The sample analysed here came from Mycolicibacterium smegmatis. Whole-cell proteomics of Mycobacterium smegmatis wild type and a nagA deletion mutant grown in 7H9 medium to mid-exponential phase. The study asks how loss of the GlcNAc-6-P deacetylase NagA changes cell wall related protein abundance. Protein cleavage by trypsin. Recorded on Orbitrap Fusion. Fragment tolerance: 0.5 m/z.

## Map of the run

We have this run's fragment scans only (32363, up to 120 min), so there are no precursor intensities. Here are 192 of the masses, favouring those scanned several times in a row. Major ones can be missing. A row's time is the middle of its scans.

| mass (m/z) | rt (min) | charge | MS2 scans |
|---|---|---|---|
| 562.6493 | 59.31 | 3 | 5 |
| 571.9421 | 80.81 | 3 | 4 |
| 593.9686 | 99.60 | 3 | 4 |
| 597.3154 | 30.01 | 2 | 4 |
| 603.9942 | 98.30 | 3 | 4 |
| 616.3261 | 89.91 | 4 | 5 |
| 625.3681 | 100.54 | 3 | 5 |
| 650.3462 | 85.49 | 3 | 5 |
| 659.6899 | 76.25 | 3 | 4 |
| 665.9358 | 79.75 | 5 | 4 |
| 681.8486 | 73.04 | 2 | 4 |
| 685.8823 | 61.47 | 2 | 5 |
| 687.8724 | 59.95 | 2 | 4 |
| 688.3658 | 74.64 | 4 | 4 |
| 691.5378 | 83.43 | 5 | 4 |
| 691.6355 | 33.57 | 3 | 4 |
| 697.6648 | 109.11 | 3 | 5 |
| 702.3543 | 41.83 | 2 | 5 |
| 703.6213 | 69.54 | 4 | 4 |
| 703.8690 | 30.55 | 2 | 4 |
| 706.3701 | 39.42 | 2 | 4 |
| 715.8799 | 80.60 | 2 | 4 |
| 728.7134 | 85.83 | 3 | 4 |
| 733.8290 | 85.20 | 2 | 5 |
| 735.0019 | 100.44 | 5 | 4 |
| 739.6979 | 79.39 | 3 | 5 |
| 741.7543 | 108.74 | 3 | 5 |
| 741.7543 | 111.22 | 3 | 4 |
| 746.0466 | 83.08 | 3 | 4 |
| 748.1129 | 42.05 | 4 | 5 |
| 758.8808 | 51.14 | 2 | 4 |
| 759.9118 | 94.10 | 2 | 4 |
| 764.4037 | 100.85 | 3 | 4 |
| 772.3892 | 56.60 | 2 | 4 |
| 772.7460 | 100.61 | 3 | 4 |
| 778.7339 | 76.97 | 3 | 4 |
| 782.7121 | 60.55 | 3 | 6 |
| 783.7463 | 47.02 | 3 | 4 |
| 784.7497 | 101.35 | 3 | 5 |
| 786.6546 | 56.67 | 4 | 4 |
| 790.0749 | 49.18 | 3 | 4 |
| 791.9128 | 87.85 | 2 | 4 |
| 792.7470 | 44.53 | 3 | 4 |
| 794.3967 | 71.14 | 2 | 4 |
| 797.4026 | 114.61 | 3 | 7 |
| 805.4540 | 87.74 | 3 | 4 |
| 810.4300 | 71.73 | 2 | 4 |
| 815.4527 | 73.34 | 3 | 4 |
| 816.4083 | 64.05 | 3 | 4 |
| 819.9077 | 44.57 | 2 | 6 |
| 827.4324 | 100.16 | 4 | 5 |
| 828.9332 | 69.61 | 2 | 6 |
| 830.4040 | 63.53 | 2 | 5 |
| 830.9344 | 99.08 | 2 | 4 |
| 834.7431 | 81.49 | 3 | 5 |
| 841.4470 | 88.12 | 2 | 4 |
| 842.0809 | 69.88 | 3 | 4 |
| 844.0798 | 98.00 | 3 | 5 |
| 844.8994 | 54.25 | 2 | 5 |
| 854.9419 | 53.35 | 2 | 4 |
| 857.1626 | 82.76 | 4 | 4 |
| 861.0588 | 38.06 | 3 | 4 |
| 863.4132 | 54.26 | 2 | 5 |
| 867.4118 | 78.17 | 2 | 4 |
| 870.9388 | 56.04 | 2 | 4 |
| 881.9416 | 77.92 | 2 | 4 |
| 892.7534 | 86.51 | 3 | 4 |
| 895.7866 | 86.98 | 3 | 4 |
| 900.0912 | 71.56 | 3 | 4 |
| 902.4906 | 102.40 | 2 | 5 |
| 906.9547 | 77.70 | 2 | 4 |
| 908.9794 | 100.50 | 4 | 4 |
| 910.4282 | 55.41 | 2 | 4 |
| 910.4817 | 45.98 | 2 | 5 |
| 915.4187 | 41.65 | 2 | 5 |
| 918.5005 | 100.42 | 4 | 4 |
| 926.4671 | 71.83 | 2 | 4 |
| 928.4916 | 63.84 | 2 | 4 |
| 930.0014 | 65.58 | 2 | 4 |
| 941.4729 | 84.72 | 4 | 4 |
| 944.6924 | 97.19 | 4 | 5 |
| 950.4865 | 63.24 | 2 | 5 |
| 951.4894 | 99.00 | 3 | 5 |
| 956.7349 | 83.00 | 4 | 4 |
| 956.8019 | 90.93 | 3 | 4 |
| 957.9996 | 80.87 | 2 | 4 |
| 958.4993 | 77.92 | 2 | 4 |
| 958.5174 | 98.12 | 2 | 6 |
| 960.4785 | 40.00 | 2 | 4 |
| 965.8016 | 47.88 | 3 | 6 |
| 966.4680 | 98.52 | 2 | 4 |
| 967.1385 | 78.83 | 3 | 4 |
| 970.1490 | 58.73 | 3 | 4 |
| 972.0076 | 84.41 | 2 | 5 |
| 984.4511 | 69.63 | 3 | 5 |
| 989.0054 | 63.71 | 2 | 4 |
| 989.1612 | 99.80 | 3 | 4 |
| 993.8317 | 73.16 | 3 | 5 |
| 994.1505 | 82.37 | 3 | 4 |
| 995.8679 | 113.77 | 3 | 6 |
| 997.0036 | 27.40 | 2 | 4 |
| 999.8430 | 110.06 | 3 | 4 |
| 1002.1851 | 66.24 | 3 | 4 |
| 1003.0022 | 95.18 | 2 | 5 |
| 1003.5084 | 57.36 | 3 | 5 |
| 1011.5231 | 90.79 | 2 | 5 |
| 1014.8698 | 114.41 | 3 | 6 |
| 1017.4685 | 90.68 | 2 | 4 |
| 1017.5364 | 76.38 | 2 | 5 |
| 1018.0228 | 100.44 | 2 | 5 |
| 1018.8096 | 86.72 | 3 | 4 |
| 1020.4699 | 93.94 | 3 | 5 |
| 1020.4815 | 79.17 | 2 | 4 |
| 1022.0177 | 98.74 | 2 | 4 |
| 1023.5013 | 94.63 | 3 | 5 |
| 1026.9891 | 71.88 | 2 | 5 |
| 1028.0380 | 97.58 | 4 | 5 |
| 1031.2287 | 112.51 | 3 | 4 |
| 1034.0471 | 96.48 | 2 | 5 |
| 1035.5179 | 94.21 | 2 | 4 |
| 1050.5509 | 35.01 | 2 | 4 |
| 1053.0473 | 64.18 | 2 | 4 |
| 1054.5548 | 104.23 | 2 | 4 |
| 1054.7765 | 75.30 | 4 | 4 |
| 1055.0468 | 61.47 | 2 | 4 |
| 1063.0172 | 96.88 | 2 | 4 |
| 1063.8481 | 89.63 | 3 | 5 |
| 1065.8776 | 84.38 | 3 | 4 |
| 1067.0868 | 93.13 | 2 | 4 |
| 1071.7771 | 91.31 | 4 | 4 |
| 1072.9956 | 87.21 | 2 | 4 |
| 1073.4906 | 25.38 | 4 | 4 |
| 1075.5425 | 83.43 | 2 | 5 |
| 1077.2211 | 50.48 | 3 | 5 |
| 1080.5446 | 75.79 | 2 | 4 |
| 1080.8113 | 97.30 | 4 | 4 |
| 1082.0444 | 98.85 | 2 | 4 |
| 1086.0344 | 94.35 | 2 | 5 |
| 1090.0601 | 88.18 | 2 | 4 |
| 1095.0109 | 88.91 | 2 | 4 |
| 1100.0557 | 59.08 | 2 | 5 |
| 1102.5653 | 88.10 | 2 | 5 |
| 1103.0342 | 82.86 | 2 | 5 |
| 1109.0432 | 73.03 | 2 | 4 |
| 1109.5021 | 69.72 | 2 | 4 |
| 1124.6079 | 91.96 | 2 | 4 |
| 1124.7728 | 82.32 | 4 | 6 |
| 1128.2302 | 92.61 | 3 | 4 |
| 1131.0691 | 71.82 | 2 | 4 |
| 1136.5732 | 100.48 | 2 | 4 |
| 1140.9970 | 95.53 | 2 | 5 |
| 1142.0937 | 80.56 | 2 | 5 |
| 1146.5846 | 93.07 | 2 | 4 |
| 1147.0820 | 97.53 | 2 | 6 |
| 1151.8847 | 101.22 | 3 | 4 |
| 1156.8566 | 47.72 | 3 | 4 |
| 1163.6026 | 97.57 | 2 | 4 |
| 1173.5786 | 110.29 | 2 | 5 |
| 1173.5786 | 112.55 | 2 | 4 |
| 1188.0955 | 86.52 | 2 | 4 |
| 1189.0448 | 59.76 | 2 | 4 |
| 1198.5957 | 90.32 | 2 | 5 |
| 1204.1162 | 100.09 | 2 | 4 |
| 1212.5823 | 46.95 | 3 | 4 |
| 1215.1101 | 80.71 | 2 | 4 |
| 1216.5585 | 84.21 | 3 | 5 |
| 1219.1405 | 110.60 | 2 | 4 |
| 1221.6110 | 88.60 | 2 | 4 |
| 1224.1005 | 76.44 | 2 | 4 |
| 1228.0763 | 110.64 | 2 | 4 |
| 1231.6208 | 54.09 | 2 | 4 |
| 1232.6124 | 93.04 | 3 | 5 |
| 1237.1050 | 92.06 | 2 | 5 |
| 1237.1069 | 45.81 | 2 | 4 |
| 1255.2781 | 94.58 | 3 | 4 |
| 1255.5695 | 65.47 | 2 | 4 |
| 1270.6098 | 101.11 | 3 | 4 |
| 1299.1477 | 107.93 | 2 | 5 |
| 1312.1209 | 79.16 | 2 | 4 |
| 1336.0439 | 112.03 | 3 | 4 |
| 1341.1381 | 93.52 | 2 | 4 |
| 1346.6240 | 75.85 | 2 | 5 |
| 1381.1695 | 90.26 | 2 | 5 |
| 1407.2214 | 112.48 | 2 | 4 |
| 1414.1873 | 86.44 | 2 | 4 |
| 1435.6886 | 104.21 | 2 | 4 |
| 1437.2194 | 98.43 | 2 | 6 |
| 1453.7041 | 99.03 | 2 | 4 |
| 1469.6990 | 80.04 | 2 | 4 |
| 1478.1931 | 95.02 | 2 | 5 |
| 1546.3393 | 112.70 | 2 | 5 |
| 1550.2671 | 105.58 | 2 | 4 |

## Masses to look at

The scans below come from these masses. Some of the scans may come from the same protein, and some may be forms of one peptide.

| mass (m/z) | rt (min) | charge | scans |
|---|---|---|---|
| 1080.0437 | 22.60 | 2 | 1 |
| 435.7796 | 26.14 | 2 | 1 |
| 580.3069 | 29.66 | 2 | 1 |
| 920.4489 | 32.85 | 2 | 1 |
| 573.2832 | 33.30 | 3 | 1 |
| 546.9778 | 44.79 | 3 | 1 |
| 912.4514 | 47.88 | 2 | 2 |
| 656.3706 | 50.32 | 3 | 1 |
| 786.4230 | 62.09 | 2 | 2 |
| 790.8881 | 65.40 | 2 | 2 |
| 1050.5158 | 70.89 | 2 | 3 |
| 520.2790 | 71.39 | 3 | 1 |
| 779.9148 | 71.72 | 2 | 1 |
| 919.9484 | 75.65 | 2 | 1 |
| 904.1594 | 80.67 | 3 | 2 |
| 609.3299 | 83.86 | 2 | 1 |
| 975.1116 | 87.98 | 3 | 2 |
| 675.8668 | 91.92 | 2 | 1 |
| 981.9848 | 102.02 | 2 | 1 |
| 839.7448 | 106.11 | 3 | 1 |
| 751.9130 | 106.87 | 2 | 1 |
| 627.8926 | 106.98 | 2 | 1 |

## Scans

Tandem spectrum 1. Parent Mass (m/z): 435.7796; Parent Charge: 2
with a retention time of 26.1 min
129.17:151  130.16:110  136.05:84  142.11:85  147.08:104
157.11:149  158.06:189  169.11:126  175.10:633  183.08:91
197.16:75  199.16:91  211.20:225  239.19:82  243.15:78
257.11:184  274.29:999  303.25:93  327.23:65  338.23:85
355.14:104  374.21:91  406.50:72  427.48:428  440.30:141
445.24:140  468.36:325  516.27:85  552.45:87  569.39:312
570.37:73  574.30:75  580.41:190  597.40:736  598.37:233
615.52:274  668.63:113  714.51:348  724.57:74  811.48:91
Annotation: y1+ (175.10), y2+ (274.29), y4+ (516.27), y5+ (615.52), y6+ (714.51), b3+ (355.14), b4+ (468.36), b5+ (597.40), y1-H2O+ (157.11), y1-NH3+ (158.06), y2-NH3+ (257.11), b2-NH3+ (239.19), b3-NH3+ (338.23), b5-NH3+ (580.41), a1+ (129.17), a3+ (327.23), b5+ 13C (598.37)
Top hit: RVVIEVR (high, 99%)
From: F420H(2)-dependent biliverdin reductase (MSMEI_3790, I7FNG8)

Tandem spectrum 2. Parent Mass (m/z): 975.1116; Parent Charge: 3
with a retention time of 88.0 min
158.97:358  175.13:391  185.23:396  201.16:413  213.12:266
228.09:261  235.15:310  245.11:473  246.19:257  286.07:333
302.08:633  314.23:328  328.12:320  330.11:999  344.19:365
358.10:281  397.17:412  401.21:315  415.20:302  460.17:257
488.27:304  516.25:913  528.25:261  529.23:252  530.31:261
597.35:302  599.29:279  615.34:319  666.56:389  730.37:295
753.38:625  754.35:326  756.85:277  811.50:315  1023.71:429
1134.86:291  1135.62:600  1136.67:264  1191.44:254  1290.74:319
Annotation: y1+ (175.13), y3++ (235.15), y9+ (1191.44), y18++ (1134.86), y18+++ (756.85), y21++ (1290.74), b2+ (245.11), b3+ (344.19), b4+ (415.20), b5+ (528.25), b7+ (753.38), b2-NH3+ (228.09), b4-H2O+ (397.17), b7+ 13C (754.35)
Top hit: EDVALQPHFEDVQSHYDLSDEFFR (fairly high, 90%)
From: Mycolic acid synthase (mmaA2, I7G9W3)

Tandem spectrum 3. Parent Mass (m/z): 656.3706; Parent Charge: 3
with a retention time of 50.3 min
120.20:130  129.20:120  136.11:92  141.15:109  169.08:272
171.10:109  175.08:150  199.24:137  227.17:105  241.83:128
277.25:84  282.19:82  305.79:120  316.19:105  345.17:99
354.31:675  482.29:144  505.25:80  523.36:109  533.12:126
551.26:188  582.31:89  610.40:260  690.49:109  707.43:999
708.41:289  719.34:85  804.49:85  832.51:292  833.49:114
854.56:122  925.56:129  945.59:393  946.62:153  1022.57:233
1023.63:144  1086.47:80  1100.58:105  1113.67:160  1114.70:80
Annotation: y1+ (175.08), y3+ (345.17), y4+ (482.29), y4++ (241.83), y5++ (277.25), y6+ (610.40), y6++ (305.79), y7+ (707.43), y7++ (354.31), y8+ (854.56), y9+ (925.56), y10+ (1022.57), b2+ (199.24), b5+ (551.26), b7+ (719.34), b8+ (832.51), b9+ (945.59), b11+ (1113.67), y7-NH3+ (690.49), a2+ (171.10), a5+ (523.36), a8+ (804.49), imm. F (120.20), y7+ 13C (708.41), b8+ 13C (833.49), b9+ 13C (946.62), y10+ 13C (1023.63), b11+ 13C (1114.70)
Top hit: VVNTHPALLPAFPGAHAVR (high, 99%)
From: Phosphoribosylglycinamide formyltransferase (purN, I7FKH1)

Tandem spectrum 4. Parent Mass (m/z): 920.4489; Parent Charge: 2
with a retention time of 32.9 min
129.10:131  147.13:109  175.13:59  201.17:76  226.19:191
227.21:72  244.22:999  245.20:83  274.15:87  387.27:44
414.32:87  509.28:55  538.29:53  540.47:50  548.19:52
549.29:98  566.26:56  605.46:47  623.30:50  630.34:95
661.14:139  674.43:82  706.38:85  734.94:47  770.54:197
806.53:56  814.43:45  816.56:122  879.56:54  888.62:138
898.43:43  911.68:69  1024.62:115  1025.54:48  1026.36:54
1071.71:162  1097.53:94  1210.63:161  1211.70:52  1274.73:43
Annotation: y1+ (147.13), y2+ (244.22), y4+ (414.32), y6+ (630.34), y8+ (814.43), y13+ (1274.73), y14++ (706.38), y16++ (806.53), b5+ (566.26), b6+ (623.30), b9+ (898.43), b10+ (1026.36), b11+ (1097.53), b12+ (1210.63), y1-H2O+ (129.10), y2-H2O+ (226.19), b5-H2O+ (548.19), a2+ (201.17), a5+ (538.29), b11++ or b5-NH3+ (549.29), precursor-H2O++ (911.68), b12+ 13C (1211.70)
Top hit: EVAEHGGM(+15.99)AQAISEGIPK (high, 99%)
From: Probable methylmalonyl-CoA mutase large subunit (MSMEG_3159, A0QX36)

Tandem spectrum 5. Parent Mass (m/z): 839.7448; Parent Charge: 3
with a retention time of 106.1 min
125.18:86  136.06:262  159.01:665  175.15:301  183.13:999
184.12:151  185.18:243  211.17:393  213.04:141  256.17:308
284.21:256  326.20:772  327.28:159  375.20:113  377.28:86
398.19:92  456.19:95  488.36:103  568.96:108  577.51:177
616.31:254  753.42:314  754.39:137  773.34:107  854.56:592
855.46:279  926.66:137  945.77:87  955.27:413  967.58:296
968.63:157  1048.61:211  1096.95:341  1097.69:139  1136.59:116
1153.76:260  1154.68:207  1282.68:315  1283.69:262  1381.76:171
Annotation: y1+ (175.15), y3+ (375.20), y4+ (488.36), y5+ (616.31), y6+ (753.42), y6++ (377.28), y8+ (967.58), y9+ (1153.76), y9++ (577.51), y10+ (1282.68), y11+ (1381.76), y12++ (773.34), y15++ (926.66), y16++ (955.27), y18++ (1096.95), b2+ (211.17), b3+ (326.20), b10++ (568.96), a2+ (183.13), y7+ or y13++ (854.56), b10+ or y9-NH3+ (1136.59), imm. Y (136.06), imm. W (159.01), y6+ 13C (754.39), y8+ 13C (968.63), y9+ 13C (1154.68), y10+ 13C (1283.69)
Top hit: PIDPWGGSYYVEWLTHQLAER (high, 99%)
From: Probable methylmalonyl-CoA mutase large subunit (MSMEG_3159, A0QX36)

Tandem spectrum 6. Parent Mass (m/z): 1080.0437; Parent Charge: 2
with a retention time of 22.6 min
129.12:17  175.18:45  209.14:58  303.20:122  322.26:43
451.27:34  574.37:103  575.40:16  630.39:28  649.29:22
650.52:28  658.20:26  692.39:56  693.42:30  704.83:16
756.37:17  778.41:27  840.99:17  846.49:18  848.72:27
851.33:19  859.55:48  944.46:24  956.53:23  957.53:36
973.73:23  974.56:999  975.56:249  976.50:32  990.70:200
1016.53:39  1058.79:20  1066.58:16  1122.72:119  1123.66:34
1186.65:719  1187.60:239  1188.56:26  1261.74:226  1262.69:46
Annotation: no ion series assigned
Top hit: no reliable match

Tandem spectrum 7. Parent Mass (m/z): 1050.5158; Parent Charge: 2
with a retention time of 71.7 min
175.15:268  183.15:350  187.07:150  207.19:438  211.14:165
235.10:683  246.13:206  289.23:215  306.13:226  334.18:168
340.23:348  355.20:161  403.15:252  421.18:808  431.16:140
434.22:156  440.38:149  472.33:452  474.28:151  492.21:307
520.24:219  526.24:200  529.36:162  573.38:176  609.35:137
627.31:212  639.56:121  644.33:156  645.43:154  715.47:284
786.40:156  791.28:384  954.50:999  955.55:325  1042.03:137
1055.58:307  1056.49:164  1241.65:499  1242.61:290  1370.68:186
Annotation: y1+ (175.15), y2+ (246.13), y4+ (472.33), y5+ (573.38), y6+ (644.33), y7+ (715.47), y8+ (786.40), y10+ (954.50), y11+ (1055.58), y13+ (1241.65), y14+ (1370.68), y16++ (791.28), b2+ (235.10), b3+ (306.13), b4+ (421.18), b5+ (520.24), y6-NH3+ (627.31), b4-H2O+ (403.15), a2+ (207.19), a5+ (492.21), y10+ 13C (955.55), y11+ 13C (1056.49), y13+ 13C (1242.61)
Top hit: SFADVPLEGETPAAAATPEAR (high, 99%)
From: Probable methylmalonyl-CoA mutase large subunit (MSMEG_3159, A0QX36)

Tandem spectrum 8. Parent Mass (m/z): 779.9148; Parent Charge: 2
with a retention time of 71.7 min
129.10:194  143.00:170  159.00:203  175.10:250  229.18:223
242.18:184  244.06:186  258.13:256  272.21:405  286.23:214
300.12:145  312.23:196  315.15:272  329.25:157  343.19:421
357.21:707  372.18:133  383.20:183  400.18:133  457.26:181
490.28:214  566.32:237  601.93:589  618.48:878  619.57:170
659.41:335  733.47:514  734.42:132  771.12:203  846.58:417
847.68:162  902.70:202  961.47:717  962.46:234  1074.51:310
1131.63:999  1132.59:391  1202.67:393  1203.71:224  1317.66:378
Annotation: y1+ (175.10), y2+ (272.21), y3+ (343.19), y4+ (490.28), y5+ (618.48), y6+ (733.47), y7+ (846.58), y8+ (961.47), y9+ (1074.51), y10+ (1131.63), y10++ (566.32), y11+ (1202.67), y11++ (601.93), y12+ (1317.66), y12++ (659.41), b2+ (129.10), b3+ (242.18), b4+ (357.21), a4+ (329.25), a5+ (400.18), a6+ (457.26), precursor-H2O++ (771.12), y5+ 13C (619.57), y6+ 13C (734.42), y7+ 13C (847.68), y8+ 13C (962.46), y10+ 13C (1132.59), y11+ 13C (1203.71)
Top hit: AGLDAGLDIDKFAPR (high, 99%)
From: Probable methylmalonyl-CoA mutase large subunit (MSMEG_3159, A0QX36)

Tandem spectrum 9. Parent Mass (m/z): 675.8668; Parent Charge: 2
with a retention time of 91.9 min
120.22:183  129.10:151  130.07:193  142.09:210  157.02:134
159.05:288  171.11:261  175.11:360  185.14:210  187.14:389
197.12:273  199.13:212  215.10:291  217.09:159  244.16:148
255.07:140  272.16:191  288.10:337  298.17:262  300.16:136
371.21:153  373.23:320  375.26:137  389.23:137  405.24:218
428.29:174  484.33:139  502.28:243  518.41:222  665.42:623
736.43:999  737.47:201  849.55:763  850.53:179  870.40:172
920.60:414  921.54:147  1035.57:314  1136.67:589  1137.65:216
Annotation: y1+ (175.11), y3+ (405.24), y4+ (518.41), y5+ (665.42), y6+ (736.43), y7+ (849.55), y8+ (920.60), y9+ (1035.57), y10+ (1136.67), b2+ (215.10), b5+ (502.28), b2-H2O+ (197.12), b3-H2O+ (298.17), b5-H2O+ (484.33), a2+ (187.14), a3+ (288.10), imm. F (120.22), y6+ 13C (737.47), y7+ 13C (850.53), y8+ 13C (921.54), y10+ 13C (1137.65)
Top hit: LTTDALAFLTER (high, 99%)
From: F420H(2)-dependent biliverdin reductase (MSMEI_3790, I7FNG8)

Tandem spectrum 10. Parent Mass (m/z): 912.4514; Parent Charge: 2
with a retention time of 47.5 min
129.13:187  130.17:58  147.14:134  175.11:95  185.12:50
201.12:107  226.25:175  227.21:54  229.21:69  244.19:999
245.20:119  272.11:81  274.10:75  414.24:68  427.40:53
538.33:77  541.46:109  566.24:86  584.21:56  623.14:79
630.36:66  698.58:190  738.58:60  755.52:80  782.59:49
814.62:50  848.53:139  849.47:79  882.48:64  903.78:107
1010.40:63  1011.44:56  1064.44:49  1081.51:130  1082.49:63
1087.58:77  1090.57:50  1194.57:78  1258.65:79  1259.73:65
Relative to scan 4, the neutral mass is about 15.99 Da lighter. Shared peaks include scan 4's b5+, y1+, y2+, y4+, y6+ and y8+. Moved by the same mass: scan 4's b9+ to 882.48, b10+ to 1010.40, b11+ to 1081.51, b12+ to 1194.57, y13+ to 1258.65.
Annotation: y1+ (147.14), y2+ (244.19), y4+ (414.24), y6+ (630.36), y8+ (814.62), y13+ (1258.65), y14++ (698.58), b2+ (229.21), b5+ (566.24), b9+ (882.48), b10+ (1010.40), b11+ (1081.51), b11++ (541.46), b12+ (1194.57), y1-H2O+ (129.13), y2-H2O+ (226.25), b11-NH3+ (1064.44), a2+ (201.12), a3+ (272.11), a5+ (538.33), precursor-H2O++ (903.78), b11+ 13C (1082.49), y13+ 13C (1259.73)
Top hit: EVAEHGGMAQAISEGIPK (high, 99%)
From: Probable methylmalonyl-CoA mutase large subunit (MSMEG_3159, A0QX36)

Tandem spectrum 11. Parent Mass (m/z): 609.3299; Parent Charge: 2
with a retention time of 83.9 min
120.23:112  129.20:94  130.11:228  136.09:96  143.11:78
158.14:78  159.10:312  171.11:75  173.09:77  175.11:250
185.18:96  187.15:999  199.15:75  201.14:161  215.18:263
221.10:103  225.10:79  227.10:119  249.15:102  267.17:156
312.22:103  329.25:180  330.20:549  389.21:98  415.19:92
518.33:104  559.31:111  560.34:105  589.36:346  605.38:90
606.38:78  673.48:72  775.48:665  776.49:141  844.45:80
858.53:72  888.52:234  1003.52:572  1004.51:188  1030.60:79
Annotation: y1+ (175.11), y3+ (389.21), y4+ (518.33), y5+ (589.36), y6+ (775.48), y7+ (888.52), y8+ (1003.52), b2+ (215.18), b3+ (330.20), y1-NH3+ (158.14), b3-H2O+ (312.22), a2+ (187.15), a4+ (415.19), imm. W (159.10), y6+ 13C (776.49), y8+ 13C (1004.51)
Top hit: TLDIWAETLR (high, 99%)
From: Mycolic acid synthase (mmaA2, I7G9W3)

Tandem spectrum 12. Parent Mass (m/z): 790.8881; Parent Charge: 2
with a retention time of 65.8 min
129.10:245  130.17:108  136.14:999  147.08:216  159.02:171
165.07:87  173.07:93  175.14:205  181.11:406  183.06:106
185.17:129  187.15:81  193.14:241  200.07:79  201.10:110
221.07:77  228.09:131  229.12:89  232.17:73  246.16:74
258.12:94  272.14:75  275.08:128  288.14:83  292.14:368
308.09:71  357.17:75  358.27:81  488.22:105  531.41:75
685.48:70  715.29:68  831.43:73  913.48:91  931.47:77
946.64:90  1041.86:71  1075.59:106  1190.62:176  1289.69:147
Annotation: y1+ (147.08), y7+ (831.43), y8+ (946.64), y9+ (1075.59), y10+ (1190.62), y11+ (1289.69), b2+ (292.14), y1-H2O+ (129.10), b2-NH3+ (275.08), b4-H2O+ (488.22)
Top hit: YQVDEDTEIEVLK (fairly high, 90%); or YQVDEDTEIELVK (very low, 5%)
Two adjacent residues could be the other way round.
From: Probable methylmalonyl-CoA mutase large subunit (MSMEG_3159, A0QX36)

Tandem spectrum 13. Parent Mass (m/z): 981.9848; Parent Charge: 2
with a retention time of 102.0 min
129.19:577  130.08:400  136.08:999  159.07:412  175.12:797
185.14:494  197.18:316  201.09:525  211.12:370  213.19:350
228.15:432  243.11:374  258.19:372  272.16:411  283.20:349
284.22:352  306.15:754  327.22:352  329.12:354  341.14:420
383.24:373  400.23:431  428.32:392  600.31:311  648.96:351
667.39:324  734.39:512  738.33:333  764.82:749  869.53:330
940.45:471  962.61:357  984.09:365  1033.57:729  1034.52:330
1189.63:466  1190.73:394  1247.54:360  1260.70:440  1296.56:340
Annotation: y1+ (175.12), y2+ (306.15), y6+ (734.39), y8+ (962.61), y9+ (1033.57), y11+ (1189.63), y12+ (1260.70), b2+ (228.15), b4+ (400.23), b2-NH3+ (211.12), y9+ 13C (1034.52), y11+ 13C (1190.73)
Top hit: VQGDVGM(+15.99)AGVAIDSILDMR (high, 99%)
From: Probable methylmalonyl-CoA mutase large subunit (MSMEG_3159, A0QX36)

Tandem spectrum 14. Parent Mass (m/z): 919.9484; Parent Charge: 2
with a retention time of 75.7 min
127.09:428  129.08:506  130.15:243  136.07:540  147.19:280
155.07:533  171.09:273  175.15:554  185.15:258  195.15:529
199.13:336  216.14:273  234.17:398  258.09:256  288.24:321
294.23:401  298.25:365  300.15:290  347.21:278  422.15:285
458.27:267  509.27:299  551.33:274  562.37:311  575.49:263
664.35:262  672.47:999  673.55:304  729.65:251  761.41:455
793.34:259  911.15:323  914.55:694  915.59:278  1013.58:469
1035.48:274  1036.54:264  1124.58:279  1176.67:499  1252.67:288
Annotation: y1+ (175.15), y2+ (288.24), y4+ (575.49), y5+ (672.47), y7+ (914.55), y8+ (1013.58), y9+ (1176.67), y12++ (761.41), b2+ (155.07), b3-H2O+ (300.15), a2+ (127.09), precursor-H2O++ (911.15), imm. Y (136.07), y5+ 13C (673.55), y7+ 13C (915.59)
Top hit: GPYPTM(+15.99)YVNQPWTIR (high, 99%)
From: Probable methylmalonyl-CoA mutase large subunit (MSMEG_3159, A0QX36)

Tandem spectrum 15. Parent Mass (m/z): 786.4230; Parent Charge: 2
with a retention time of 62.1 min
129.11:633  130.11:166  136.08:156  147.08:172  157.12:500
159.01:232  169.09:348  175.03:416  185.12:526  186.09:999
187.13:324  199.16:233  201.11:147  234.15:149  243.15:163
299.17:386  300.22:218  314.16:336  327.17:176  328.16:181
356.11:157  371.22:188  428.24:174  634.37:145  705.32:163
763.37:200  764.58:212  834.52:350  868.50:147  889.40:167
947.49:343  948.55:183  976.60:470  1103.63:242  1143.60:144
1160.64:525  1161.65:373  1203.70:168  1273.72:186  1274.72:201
Annotation: y1+ (175.03), y6+ (634.37), y7+ (763.37), y8+ (834.52), y9+ (947.49), y11+ (1103.63), y12+ (1160.64), y13+ (1273.72), b2+ (186.09), b3+ (299.17), y1-H2O+ (157.12), y12-NH3+ (1143.60), b2-NH3+ (169.09), y9+ 13C (948.55), y12+ 13C (1161.65)
Top hit: GQIIGGVLAESAETAR (high, 99%)
From: Aldehyde oxidase and xanthine dehydrogenase molybdopterin binding protein (MSMEI_0667, I7FWT1)

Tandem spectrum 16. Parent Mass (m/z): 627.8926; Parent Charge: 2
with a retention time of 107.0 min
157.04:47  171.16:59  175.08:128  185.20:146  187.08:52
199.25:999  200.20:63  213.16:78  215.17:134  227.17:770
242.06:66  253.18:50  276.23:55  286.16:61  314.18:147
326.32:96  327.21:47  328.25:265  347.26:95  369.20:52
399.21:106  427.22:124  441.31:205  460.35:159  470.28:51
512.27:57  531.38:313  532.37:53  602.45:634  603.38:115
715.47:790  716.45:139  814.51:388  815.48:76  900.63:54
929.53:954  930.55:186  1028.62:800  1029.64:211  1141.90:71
Annotation: y1+ (175.08), y2+ (276.23), y3+ (347.26), y4+ (460.35), y5+ (531.38), y6+ (602.45), y7+ (715.47), y8+ (814.51), y9+ (929.53), y10+ (1028.62), y11+ (1141.90), b2+ (227.17), b3+ (326.32), b4+ (441.31), y1-H2O+ (157.04), a2+ (199.25), a5+ (512.27), y5+ 13C (532.37), y6+ 13C (603.38), y7+ 13C (716.45), y8+ 13C (815.48), y9+ 13C (930.55), y10+ 13C (1029.64)
Top hit: LLVDVLAALATR (high, 99%)
From: Phosphoribosylglycinamide formyltransferase (purN, I7FKH1)

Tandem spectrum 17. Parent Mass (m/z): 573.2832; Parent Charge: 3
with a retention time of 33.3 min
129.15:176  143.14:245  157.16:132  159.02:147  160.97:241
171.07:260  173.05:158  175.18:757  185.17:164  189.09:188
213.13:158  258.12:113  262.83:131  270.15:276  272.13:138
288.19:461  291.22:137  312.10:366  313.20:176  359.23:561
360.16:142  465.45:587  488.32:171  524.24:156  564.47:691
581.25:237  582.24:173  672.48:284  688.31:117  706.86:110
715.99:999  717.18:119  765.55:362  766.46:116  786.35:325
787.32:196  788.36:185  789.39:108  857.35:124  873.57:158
Annotation: y1+ (175.18), y4+ (488.32), y8++ (465.45), y12++ (672.48), y14++ (765.55), b2+ (189.09), y1-H2O+ (157.16), b2-H2O+ (171.07), b3-H2O+ or y2-H2O+ (270.15), y2+ or b3+ (288.19), b14-H2O++ or y13-H2O++ (706.86), y13++ or b14++ (715.99)
Top hit: STVSSDPDAVRDAELR (fairly high, 90%)
From: F420H(2)-dependent biliverdin reductase (MSMEI_3790, I7FNG8)

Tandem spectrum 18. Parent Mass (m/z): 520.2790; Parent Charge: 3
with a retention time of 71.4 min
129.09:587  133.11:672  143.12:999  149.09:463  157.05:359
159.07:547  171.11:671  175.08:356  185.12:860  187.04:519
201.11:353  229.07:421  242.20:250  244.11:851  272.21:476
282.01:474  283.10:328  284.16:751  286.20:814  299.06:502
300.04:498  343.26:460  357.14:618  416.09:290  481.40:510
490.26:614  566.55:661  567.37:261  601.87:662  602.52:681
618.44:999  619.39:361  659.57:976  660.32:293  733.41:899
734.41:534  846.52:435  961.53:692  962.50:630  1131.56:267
The same neutral mass as scan 8, in a different charge state and at about the same time. Shared peaks include scan 8's y5+, y6+, y7+, y8+, y10+, y10++, y11++ and y12++.
Annotation: y1+ (175.08), y2+ (272.21), y3+ (343.26), y4+ (490.26), y5+ (618.44), y6+ (733.41), y7+ (846.52), y8+ (961.53), y8++ (481.40), y10+ (1131.56), y10++ (566.55), y11++ (601.87), y12++ (659.57), b2+ (129.09), b3+ (242.20), b4+ or b8++ (357.14), y5+ 13C (619.39), y6+ 13C (734.41)
Top hit: AGLDAGLDIDKFAPR (high, 99%)
From: Probable methylmalonyl-CoA mutase large subunit (MSMEG_3159, A0QX36)

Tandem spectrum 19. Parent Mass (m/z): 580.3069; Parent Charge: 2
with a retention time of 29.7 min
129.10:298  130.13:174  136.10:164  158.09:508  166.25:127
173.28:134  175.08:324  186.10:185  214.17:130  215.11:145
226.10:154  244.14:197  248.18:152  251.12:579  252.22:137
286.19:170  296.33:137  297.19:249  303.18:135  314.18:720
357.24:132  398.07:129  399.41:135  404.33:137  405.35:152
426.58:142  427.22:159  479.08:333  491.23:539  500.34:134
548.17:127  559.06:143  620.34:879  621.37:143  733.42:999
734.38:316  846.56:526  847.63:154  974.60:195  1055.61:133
Annotation: y1+ (175.08), y3+ (303.18), y4+ (404.33), y5+ (491.23), y6+ (620.34), y7+ (733.42), y8+ (846.56), y9+ (974.60), b2+ (186.10), b3+ (314.18), b4+ (427.22), y2-H2O+ (214.17), y2-NH3+ (215.11), b3-NH3+ (297.19), a2+ (158.09), a3+ or y3-NH3+ (286.19), y6+ 13C (621.37), y7+ 13C (734.38), y8+ 13C (847.63)
Top hit: NAQLIESTAGR (high, 99%)
From: Phosphoribulokinase/uridine kinase (MSMEI_6618, I7GGP6)

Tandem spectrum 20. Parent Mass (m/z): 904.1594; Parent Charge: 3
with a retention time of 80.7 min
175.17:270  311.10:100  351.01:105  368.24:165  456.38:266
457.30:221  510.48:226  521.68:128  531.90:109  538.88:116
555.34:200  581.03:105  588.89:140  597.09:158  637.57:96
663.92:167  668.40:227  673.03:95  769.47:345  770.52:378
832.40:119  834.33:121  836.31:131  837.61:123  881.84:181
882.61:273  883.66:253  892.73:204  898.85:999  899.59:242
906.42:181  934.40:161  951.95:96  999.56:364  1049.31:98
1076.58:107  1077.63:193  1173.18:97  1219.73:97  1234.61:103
Annotation: y1+ (175.17), y4+ (456.38), y5+ (555.34), y6+ (668.40), y7+ (769.47), y8+ (882.61), y9++ (510.48), y10+ (1076.58), y10++ (538.88), y20++ (999.56), b4-H2O+ (368.24), b8-NH3+ (834.33), b18-H2O++ (837.61), b19-NH3++ or b19-H2O++ (906.42)
Top hit: QAADNDVHVVGVSSLAAGHLTLVPALR (fairly high, 90%)
From: Probable methylmalonyl-CoA mutase large subunit (MSMEG_3159, A0QX36)

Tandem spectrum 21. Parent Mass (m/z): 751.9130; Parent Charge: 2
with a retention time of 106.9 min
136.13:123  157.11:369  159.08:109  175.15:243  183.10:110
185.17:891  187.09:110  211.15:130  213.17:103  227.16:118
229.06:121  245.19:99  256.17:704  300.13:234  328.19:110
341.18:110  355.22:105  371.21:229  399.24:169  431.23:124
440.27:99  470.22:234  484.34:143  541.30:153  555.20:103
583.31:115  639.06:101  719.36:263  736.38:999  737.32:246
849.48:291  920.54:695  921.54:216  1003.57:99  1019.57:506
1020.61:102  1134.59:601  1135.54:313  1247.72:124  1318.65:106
Annotation: y1+ (175.15), y5+ (736.38), y6+ (849.48), y7+ (920.54), y8+ (1019.57), y9+ (1134.59), y10+ (1247.72), y11+ (1318.65), b2+ (185.17), b3+ (256.17), b5+ (484.34), b6+ (583.31), y5-NH3+ (719.36), a2+ or y1-H2O+ (157.11), imm. W (159.08), y5+ 13C (737.32), y7+ 13C (921.54), y8+ 13C (1020.61), y9+ 13C (1135.54)
Top hit: LAALDVAIPFWMR (high, 99%)
From: Aldehyde oxidase and xanthine dehydrogenase molybdopterin binding protein (MSMEI_0667, I7FWT1)

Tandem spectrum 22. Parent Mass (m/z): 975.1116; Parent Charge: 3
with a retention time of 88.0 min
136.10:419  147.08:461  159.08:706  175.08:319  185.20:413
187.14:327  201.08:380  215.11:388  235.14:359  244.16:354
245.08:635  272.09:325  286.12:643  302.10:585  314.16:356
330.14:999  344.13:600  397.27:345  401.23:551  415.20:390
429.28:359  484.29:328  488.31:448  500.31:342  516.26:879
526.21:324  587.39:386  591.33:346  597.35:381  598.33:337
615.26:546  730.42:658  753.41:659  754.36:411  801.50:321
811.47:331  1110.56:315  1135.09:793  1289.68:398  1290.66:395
Same precursor as scan 2 and at about the same time. Shared peaks include that scan's b2+, b3+, b4+, b7+ and y1+.
Annotation: y1+ (175.08), b2+ (245.08), b3+ (344.13), b4+ (415.20), b7+ (753.41), imm. Y (136.10), b7+ 13C (754.36)
Top hit: EDVALQPHFEDVQSHYDLSDEFFR (fairly high, 90%)
From: Mycolic acid synthase (mmaA2, I7G9W3)

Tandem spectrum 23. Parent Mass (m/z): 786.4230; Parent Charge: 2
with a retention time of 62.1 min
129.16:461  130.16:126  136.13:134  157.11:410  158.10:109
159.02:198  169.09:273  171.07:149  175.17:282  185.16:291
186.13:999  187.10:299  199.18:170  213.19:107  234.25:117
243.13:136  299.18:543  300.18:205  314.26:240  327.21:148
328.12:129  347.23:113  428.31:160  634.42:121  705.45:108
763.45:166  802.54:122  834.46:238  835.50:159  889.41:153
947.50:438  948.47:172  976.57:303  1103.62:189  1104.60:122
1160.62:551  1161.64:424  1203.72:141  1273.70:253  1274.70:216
The same precursor as scan 15 and at about the same time. Recurring here: that scan's y1+, y6+, y7+, y8+, y9+, y11+, y12+ and y13+.
Annotation: y1+ (175.17), y3+ (347.23), y6+ (634.42), y7+ (763.45), y8+ (834.46), y9+ (947.50), y11+ (1103.62), y12+ (1160.62), y13+ (1273.70), b2+ (186.13), b3+ (299.18), y1-H2O+ (157.11), b2-NH3+ (169.09), y8+ 13C (835.50), y9+ 13C (948.47), y11+ 13C (1104.60), y12+ 13C (1161.64), y13+ 13C (1274.70)
Top hit: GQIIGGVLAESAETAR (high, 99%)
From: Aldehyde oxidase and xanthine dehydrogenase molybdopterin binding protein (MSMEI_0667, I7FWT1)

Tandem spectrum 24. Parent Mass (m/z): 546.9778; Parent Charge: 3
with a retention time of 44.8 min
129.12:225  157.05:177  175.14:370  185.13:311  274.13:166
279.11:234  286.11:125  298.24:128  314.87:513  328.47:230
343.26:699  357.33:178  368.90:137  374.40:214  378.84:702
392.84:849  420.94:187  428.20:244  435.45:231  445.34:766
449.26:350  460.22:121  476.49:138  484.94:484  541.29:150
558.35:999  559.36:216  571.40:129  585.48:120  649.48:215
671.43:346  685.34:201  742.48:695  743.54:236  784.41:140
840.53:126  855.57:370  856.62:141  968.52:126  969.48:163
Annotation: y1+ (175.14), y4+ (445.34), y5+ (558.35), y6+ (671.43), y7+ (742.48), y8+ (855.57), b2+ (129.12), b6+ (571.40), b7+ (685.34), b7++ (343.26), b8+ (784.41), b8++ (392.84), b9++ (449.26), b10+ (968.52), b10++ (484.94), y1-H2O+ (157.05), b6++ or y2-NH3+ (286.11), y4-NH3+ or y8++ (428.20), y5+ 13C (559.36), y7+ 13C (743.54), y8+ 13C (856.62)
Top hit: GAPHAHNVLAILAAQR (high, 99%)
From: Aldehyde oxidase and xanthine dehydrogenase molybdopterin binding protein (MSMEI_0667, I7FWT1)

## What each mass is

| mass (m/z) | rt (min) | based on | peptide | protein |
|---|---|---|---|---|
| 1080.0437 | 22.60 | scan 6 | unknown | - |
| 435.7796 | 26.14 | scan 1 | RVVIEVR | F420H(2)-dependent biliverdin reductase (I7FNG8) |
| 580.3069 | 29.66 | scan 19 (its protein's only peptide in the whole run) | NAQLIESTAGR | Phosphoribulokinase/uridine kinase (I7GGP6) (rests on one peptide) |
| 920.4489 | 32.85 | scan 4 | EVAEHGGM(+15.99)AQAISEGIPK | Probable methylmalonyl-CoA mutase large subunit (A0QX36) |
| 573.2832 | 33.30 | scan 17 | STVSSDPDAVRDAELR | F420H(2)-dependent biliverdin reductase (I7FNG8) |
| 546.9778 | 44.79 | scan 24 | GAPHAHNVLAILAAQR | Aldehyde oxidase and xanthine dehydrogenase molybdopterin binding protein (I7FWT1) |
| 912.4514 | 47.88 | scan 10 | EVAEHGGMAQAISEGIPK | Probable methylmalonyl-CoA mutase large subunit (A0QX36) |
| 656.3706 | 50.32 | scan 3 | VVNTHPALLPAFPGAHAVR | purN |
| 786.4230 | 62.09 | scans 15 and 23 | GQIIGGVLAESAETAR | Aldehyde oxidase and xanthine dehydrogenase molybdopterin binding protein (I7FWT1) |
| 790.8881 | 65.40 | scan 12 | YQVDEDTEIEVLK | Probable methylmalonyl-CoA mutase large subunit (A0QX36) |
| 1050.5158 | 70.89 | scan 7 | SFADVPLEGETPAAAATPEAR | Probable methylmalonyl-CoA mutase large subunit (A0QX36) |
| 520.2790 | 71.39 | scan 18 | AGLDAGLDIDKFAPR | Probable methylmalonyl-CoA mutase large subunit (A0QX36) |
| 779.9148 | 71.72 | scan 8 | AGLDAGLDIDKFAPR | Probable methylmalonyl-CoA mutase large subunit (A0QX36) |
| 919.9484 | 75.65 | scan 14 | GPYPTM(+15.99)YVNQPWTIR | Probable methylmalonyl-CoA mutase large subunit (A0QX36) |
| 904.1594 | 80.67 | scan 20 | QAADNDVHVVGVSSLAAGHLTLVPALR | Probable methylmalonyl-CoA mutase large subunit (A0QX36) |
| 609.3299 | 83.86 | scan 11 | TLDIWAETLR | mmaA2 |
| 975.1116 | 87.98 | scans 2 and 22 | EDVALQPHFEDVQSHYDLSDEFFR | mmaA2 |
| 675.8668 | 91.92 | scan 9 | LTTDALAFLTER | F420H(2)-dependent biliverdin reductase (I7FNG8) |
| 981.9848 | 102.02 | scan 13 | VQGDVGM(+15.99)AGVAIDSILDMR | Probable methylmalonyl-CoA mutase large subunit (A0QX36) |
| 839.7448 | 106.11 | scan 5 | PIDPWGGSYYVEWLTHQLAER | Probable methylmalonyl-CoA mutase large subunit (A0QX36) |
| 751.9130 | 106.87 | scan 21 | LAALDVAIPFWMR | Aldehyde oxidase and xanthine dehydrogenase molybdopterin binding protein (I7FWT1) |
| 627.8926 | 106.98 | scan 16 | LLVDVLAALATR | purN |

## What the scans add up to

- Scans 1, 9 and 17: 3 peptides of F420H(2)-dependent biliverdin reductase (MSMEI_3790, I7FNG8). These scans cover residues 12-23, 90-105 and 119-125 of its 139 residues.
- Scans 2, 11 and 22: 2 peptides of Mycolic acid synthase (mmaA2, I7G9W3). These scans cover residues 7-30 and 241-250 of its 294 residues.
- Scans 3 and 16: 2 peptides of Phosphoribosylglycinamide formyltransferase (purN, I7FKH1). These scans cover residues 114-132 and 186-197 of its 209 residues.
- Scans 4, 5, 7, 8, 10, 12, 13, 14, 18 and 20: 8 peptides of Probable methylmalonyl-CoA mutase large subunit (MSMEG_3159, A0QX36). These scans cover residues 11-31, 90-104, 149-167, 286-300, 416-436, 443-460, 487-499 and 663-689 of its 751 residues.
- Scans 15, 21, 23 and 24: 3 peptides of Aldehyde oxidase and xanthine dehydrogenase molybdopterin binding protein (MSMEI_0667, I7FWT1). These scans cover residues 98-113, 244-259 and 338-350 of its 704 residues.